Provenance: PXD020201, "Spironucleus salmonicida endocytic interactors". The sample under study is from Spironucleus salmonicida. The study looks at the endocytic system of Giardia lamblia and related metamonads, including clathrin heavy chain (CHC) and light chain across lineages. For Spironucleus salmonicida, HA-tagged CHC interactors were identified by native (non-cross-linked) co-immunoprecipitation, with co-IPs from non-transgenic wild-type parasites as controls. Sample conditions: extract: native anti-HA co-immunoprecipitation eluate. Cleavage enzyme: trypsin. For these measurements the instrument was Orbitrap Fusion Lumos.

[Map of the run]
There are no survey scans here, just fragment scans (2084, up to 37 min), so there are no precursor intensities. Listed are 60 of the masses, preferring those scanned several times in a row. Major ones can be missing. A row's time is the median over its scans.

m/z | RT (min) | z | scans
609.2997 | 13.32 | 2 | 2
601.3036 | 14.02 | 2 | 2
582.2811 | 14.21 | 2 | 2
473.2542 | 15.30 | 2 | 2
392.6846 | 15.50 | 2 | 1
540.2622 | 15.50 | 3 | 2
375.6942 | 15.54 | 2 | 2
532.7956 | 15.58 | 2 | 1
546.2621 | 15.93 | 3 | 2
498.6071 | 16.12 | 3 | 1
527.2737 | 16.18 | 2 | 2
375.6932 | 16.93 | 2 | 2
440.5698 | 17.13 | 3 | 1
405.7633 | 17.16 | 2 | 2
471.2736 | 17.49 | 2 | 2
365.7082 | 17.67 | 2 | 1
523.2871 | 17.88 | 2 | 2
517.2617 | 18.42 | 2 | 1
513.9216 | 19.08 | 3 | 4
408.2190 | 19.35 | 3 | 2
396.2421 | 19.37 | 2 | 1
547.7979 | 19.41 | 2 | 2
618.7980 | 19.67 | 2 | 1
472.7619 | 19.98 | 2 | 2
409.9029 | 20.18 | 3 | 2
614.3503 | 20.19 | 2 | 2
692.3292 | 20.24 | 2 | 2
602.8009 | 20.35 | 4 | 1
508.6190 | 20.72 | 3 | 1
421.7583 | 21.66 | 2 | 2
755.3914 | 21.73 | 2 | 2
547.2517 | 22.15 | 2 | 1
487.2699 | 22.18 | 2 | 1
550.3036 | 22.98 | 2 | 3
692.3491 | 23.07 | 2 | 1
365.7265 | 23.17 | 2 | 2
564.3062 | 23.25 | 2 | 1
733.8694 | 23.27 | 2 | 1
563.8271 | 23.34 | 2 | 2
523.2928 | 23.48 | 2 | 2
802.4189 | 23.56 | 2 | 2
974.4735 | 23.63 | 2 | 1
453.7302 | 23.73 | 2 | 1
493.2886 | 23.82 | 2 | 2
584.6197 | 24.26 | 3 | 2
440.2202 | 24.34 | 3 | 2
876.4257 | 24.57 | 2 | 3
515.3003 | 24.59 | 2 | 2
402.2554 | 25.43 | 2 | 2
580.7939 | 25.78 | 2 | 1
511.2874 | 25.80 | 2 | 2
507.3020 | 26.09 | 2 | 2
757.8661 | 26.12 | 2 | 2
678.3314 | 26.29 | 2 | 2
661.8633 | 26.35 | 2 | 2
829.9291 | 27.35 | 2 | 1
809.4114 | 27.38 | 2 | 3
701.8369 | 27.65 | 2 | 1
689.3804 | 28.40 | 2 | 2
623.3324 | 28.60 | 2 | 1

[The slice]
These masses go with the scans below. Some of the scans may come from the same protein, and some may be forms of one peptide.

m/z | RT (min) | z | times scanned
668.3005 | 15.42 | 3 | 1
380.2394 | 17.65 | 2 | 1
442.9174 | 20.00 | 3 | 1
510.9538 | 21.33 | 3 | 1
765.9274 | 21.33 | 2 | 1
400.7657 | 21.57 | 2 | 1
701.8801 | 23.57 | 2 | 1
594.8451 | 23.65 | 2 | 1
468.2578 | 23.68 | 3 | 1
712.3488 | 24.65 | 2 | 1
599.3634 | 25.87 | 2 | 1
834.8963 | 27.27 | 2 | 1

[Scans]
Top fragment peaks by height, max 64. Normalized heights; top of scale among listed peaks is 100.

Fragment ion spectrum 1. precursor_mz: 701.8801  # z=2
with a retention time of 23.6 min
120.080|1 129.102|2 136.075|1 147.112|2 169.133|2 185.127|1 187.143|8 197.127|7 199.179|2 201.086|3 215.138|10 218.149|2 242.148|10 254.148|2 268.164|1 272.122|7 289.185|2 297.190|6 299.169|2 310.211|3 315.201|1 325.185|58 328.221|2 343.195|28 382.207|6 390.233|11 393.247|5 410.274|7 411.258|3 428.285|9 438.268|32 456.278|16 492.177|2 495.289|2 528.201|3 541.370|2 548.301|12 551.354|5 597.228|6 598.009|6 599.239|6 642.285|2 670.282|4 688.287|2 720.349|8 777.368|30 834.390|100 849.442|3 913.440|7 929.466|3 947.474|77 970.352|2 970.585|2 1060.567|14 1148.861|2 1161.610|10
Peak annotations:
147.112 y1
218.149 y2
289.185 y3
390.233 y4
548.301 y6
720.349 y8
777.368 y9
834.390 y10
947.474 y11
1060.567 y12
1161.610 y13
242.148 b3
343.195 b4
456.278 b5
129.102 y1-H2O
929.466 y11-H2O
325.185 b4-H2O
438.268 b5-H2O
551.354 b6-H2O
315.201 a4
428.285 a5
185.127 AI internal
187.143 IT-CO internal
197.127 IT-H2O internal
215.138 IT internal
310.211 ITI-H2O internal
328.221 ITI internal
Match: GAITIIGGGDSATAAK
Certainty: 0.99
Runners-up: -
From: Phosphoglycerate kinase (SS50377_11033, V6LVR5)

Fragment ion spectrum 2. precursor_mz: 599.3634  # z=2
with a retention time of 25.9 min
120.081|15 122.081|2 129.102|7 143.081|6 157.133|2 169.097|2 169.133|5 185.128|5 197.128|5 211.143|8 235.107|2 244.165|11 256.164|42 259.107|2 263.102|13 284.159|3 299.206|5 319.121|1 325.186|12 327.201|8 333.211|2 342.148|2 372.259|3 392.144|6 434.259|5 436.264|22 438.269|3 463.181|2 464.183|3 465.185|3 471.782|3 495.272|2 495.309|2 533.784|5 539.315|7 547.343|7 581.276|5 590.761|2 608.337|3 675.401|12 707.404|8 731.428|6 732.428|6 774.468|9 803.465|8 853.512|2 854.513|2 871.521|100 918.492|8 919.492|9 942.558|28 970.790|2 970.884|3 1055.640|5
Peak annotations:
333.211 y3
434.259 y4
547.343 y5
675.401 y6
774.468 y7
871.521 y8
436.264 y8²⁺
942.558 y9
471.782 y9²⁺
1055.640 y10
143.081 b2
256.164 b3
327.201 b4
129.102 y1-H2O
853.512 y8-H2O
299.206 a4
157.133 AL-CO internal
169.097 AP internal
169.133 PV-CO internal
185.128 AL internal
197.128 PV internal
325.186 PVQ internal
438.269 PVQL internal
539.315 PVQLT internal
Match: AALAPVQLTSVK
Certainty: 0.99
Runners-up: -
From: RRM domain-containing protein (SS50377_12992, V6LQK6)

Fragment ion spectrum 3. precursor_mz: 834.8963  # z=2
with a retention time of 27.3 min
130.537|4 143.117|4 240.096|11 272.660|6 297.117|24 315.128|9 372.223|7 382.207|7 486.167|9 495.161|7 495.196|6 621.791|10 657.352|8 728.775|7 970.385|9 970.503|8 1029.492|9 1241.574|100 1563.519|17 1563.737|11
Peak annotations:
372.223 y4
657.352 y7
1029.492 y10
1241.574 y12
315.128 b3
240.096 b2-H2O
297.117 b3-H2O
Match: EQGIPDGWEGLDAGPK
Certainty: 0.90
Runners-up: -
From: Phosphoglycerate kinase (SS50377_11033, V6LVR5)

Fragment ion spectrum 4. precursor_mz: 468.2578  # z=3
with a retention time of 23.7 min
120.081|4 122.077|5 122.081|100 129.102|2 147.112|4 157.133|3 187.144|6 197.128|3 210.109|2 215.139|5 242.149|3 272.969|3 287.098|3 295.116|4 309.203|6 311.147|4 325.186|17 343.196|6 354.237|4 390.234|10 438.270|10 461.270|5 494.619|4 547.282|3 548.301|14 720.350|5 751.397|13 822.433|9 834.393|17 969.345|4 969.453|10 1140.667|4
The same neutral mass as scan 1, at another charge and at about the same time. The peaks in common include that scan's b3, b4, y1, y4, y6, y8 and y10.
Peak annotations:
147.112 y1
390.234 y4
461.270 y5
548.301 y6
720.350 y8
834.393 y10
242.149 b3
343.196 b4
129.102 y1-H2O
325.186 b4-H2O
438.270 b5-H2O
287.098 GGGD internal
Match: GAITIIGGGDSATAAK
Certainty: 0.99
Runners-up: -
From: Phosphoglycerate kinase (SS50377_11033, V6LVR5)

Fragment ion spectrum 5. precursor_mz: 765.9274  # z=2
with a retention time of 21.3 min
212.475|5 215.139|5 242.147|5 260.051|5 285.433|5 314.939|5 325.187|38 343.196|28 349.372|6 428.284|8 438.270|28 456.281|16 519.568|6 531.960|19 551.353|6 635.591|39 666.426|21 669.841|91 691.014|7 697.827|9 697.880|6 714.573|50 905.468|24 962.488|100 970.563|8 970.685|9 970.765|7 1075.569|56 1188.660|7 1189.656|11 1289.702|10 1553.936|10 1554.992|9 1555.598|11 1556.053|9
Relative to scan 4, the neutral mass is about 128.09 Da heavier. The peaks in common include that scan's b3 and b4. Moved by the same mass: that scan's y10 to 962.488 (y11 here).
Peak annotations:
905.468 y10
962.488 y11
1075.569 y12
1188.660 y13
1289.702 y14
242.147 b3
343.196 b4
456.281 b5
325.187 b4-H2O
438.270 b5-H2O
551.353 b6-H2O
428.284 a5
215.139 IT internal
Match: GAITIIGGGDSATAAKK
Certainty: 0.90
Runners-up: -
From: Phosphoglycerate kinase (SS50377_11033, V6LVR5)

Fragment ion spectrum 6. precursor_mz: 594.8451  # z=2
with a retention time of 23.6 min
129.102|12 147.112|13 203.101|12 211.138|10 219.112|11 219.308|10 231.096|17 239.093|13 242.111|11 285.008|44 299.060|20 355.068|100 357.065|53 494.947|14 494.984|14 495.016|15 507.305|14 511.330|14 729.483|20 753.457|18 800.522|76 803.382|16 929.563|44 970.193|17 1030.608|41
Peak annotations:
147.112 y1
729.483 y6
800.522 y7
929.563 y8
1030.608 y9
129.102 y1-H2O
242.111 b3-H2O
Match: ASTEALDLLKK
Certainty: 0.99
Runners-up: -
From: Mitogen-activated protein kinase (SS50377_10923, V6LW21)

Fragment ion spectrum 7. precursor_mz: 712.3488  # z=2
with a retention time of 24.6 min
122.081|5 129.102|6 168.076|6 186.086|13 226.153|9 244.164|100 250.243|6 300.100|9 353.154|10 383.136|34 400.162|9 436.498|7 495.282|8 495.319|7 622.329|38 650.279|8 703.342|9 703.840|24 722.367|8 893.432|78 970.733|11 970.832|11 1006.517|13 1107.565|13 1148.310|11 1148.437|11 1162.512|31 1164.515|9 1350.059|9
Peak annotations:
244.164 y2
722.367 y6
893.432 y8
1006.517 y9
1107.565 y10
186.086 b2
129.102 y1-H2O
226.153 y2-H2O
168.076 b2-H2O
300.100 b3-NH3
400.162 b4-H2O
1162.512 b11-H2O
703.342 p-H2O²⁺
Match: QGMTIGNSLYDPK
Certainty: 0.99
Runners-up: -
From: Phosphoglycerate kinase (SS50377_11033, V6LVR5)

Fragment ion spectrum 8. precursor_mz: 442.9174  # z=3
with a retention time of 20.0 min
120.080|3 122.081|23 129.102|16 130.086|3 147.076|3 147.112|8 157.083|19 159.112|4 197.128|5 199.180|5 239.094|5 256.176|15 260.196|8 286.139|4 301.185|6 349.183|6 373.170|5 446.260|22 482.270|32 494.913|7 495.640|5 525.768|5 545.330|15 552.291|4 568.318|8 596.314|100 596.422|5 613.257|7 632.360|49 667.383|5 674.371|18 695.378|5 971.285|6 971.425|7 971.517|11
Peak annotations:
147.112 y1
260.196 y2
446.260 y4
545.330 y5
632.360 y6
256.176 b2
482.270 b4
596.314 b5
695.378 b6
129.102 y1-H2O
130.086 y1-NH3
120.080 b2-NH3²⁺
525.768 b10-NH3²⁺
568.318 a5
667.383 a6
197.128 VP internal
286.139 VGE internal
373.170 SVGE internal
Match: RVPENVSVGEIK
Certainty: 0.99
Runners-up: -
From: RRM domain-containing protein (SS50377_12992, V6LQK6)

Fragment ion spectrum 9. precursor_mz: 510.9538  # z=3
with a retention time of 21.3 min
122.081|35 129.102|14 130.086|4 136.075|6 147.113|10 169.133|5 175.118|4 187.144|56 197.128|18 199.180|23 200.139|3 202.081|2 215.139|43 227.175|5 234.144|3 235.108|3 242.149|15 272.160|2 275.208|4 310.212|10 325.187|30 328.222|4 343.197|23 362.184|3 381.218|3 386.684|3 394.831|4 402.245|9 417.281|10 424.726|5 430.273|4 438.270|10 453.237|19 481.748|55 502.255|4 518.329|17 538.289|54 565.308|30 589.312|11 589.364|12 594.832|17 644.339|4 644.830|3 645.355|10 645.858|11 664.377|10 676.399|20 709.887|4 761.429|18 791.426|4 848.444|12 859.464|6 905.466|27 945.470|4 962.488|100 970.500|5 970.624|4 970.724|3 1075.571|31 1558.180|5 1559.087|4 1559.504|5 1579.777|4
Same neutral mass as scan 5, at another charge and at about the same time. Shared peaks include scan 5's b3, b4, y10, y11 and y12.
Peak annotations:
147.113 y1
275.208 y2
417.281 y4
518.329 y5
589.364 y6
676.399 y7
791.426 y8
848.444 y9
424.726 y9²⁺
905.466 y10
453.237 y10²⁺
962.488 y11
481.748 y11²⁺
1075.571 y12
538.289 y12²⁺
594.832 y13²⁺
645.355 y14²⁺
242.149 b3
343.197 b4
129.102 y1-H2O
130.086 y1-NH3
945.470 y11-NH3
325.187 b4-H2O
438.270 b5-H2O
187.144 IT-CO internal
197.128 IT-H2O internal
199.180 II-CO internal
200.139 AK internal
215.139 IT internal
227.175 II internal
310.212 ITI-H2O internal
328.222 ITI internal
645.858 y14²⁺ iso1
Match: GAITIIGGGDSATAAKK
Certainty: 0.99
Runners-up: -
From: Phosphoglycerate kinase (SS50377_11033, V6LVR5)

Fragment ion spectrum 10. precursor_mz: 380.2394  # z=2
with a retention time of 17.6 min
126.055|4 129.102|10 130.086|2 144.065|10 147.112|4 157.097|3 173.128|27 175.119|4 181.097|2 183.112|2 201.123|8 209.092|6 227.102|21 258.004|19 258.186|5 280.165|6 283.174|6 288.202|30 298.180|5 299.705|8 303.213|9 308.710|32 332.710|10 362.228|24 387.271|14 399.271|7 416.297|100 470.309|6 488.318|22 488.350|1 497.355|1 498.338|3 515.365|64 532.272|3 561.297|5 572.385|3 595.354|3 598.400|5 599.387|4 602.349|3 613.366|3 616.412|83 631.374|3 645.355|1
Peak annotations:
147.112 y1
631.374 y6
399.271 b4
498.338 b5
613.366 b6
129.102 y1-H2O
130.086 y1-NH3
183.112 b2-NH3
595.354 b6-H2O
298.180 b6-H2O²⁺
Match: KAKAVDK
Certainty: 0.65
Runners-up: -
From: Phosphoglycerate kinase (SS50377_11033, V6LVR5), if the peptide is right

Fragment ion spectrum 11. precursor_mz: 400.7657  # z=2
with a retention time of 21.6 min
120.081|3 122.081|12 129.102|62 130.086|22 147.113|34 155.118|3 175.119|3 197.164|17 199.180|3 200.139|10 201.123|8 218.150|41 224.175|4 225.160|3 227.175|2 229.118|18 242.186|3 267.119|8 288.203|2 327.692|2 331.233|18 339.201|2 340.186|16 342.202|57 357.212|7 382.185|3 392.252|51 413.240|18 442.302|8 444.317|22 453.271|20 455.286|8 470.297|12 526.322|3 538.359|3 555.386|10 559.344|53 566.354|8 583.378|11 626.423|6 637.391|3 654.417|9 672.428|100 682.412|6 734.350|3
Peak annotations:
147.113 y1
218.150 y2
331.233 y3
444.317 y4
559.344 y5
672.428 y6
242.186 b2
357.212 b3
470.297 b4
583.378 b5
654.417 b6
129.102 y1-H2O
130.086 y1-NH3
200.139 y2-H2O
201.123 y2-NH3
224.175 b2-H2O
225.160 b2-NH3
339.201 b3-H2O
340.186 b3-NH3
453.271 b4-NH3
566.354 b5-NH3
637.391 b6-NH3
442.302 a4
555.386 a5
626.423 a6
392.252 p-NH3²⁺
199.180 LL-CO internal
227.175 LL internal
229.118 LD internal
342.202 LDL internal
413.240 DLLA internal
455.286 LDLL internal
Match: KLDLLAK
Certainty: 0.45
Runners-up: KLDILAK 0.45
The sequence fits with Ile and with Leu.
From: Calcium-transporting ATPase (SS50377_14631, V6LMK1)

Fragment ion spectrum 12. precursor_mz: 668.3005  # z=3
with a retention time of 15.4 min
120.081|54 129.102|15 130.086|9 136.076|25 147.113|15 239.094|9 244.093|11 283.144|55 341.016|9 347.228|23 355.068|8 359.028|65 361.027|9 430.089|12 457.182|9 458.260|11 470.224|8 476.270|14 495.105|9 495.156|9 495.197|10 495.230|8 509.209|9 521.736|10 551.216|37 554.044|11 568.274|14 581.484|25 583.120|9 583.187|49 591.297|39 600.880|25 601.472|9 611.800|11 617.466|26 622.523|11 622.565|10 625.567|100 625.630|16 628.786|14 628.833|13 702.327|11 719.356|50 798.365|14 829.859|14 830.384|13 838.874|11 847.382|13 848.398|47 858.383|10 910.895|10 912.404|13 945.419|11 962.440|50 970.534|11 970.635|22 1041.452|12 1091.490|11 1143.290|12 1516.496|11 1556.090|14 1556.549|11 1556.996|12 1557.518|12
Peak annotations:
147.113 y1
347.228 y3
476.270 y4
591.297 y5
719.356 y6
848.398 y7
962.440 y8
1091.490 y9
568.274 b4
798.365 b6
912.404 b7
1041.452 b8
129.102 y1-H2O
130.086 y1-NH3
458.260 y4-H2O
702.327 y6-NH3
830.384 y7-H2O
945.419 y8-NH3
283.144 a2
120.081 F immonium
136.076 Y immonium
Match: FYKEETNENEQDETVK
Certainty: 0.99
Runners-up: -
From: Phosphoglycerate kinase (SS50377_11033, V6LVR5)

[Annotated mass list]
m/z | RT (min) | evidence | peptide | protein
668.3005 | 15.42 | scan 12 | FYKEETNENEQDETVK | Phosphoglycerate kinase (V6LVR5)
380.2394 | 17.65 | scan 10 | KAKAVDK (uncertain) | Phosphoglycerate kinase (V6LVR5), if the peptide is right
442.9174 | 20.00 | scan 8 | RVPENVSVGEIK | RRM domain-containing protein (V6LQK6)
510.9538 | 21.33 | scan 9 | GAITIIGGGDSATAAKK | Phosphoglycerate kinase (V6LVR5)
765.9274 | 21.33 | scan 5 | GAITIIGGGDSATAAKK | Phosphoglycerate kinase (V6LVR5)
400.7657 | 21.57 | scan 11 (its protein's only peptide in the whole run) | KLDLLAK (I or L uncertain) | Calcium-transporting ATPase (V6LMK1) (rests on one peptide)
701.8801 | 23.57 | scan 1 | GAITIIGGGDSATAAK | Phosphoglycerate kinase (V6LVR5)
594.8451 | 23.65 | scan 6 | ASTEALDLLKK | Mitogen-activated protein kinase (V6LW21)
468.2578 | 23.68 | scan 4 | GAITIIGGGDSATAAK | Phosphoglycerate kinase (V6LVR5)
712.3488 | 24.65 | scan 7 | QGMTIGNSLYDPK | Phosphoglycerate kinase (V6LVR5)
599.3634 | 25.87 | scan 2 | AALAPVQLTSVK | RRM domain-containing protein (V6LQK6)
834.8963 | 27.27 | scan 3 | EQGIPDGWEGLDAGPK | Phosphoglycerate kinase (V6LVR5)

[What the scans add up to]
- Scans 1, 3, 4, 5, 7, 9 and 12: 5 peptides of Phosphoglycerate kinase (SS50377_11033, V6LVR5). These scans cover residues 124-139, 239-251, 294-309 and 356-372 of its 407 residues. Scan 10 may belong here too.
- Scans 2 and 8: 2 peptides of RRM domain-containing protein (SS50377_12992, V6LQK6). These scans cover residues 9-32 of its 328 residues.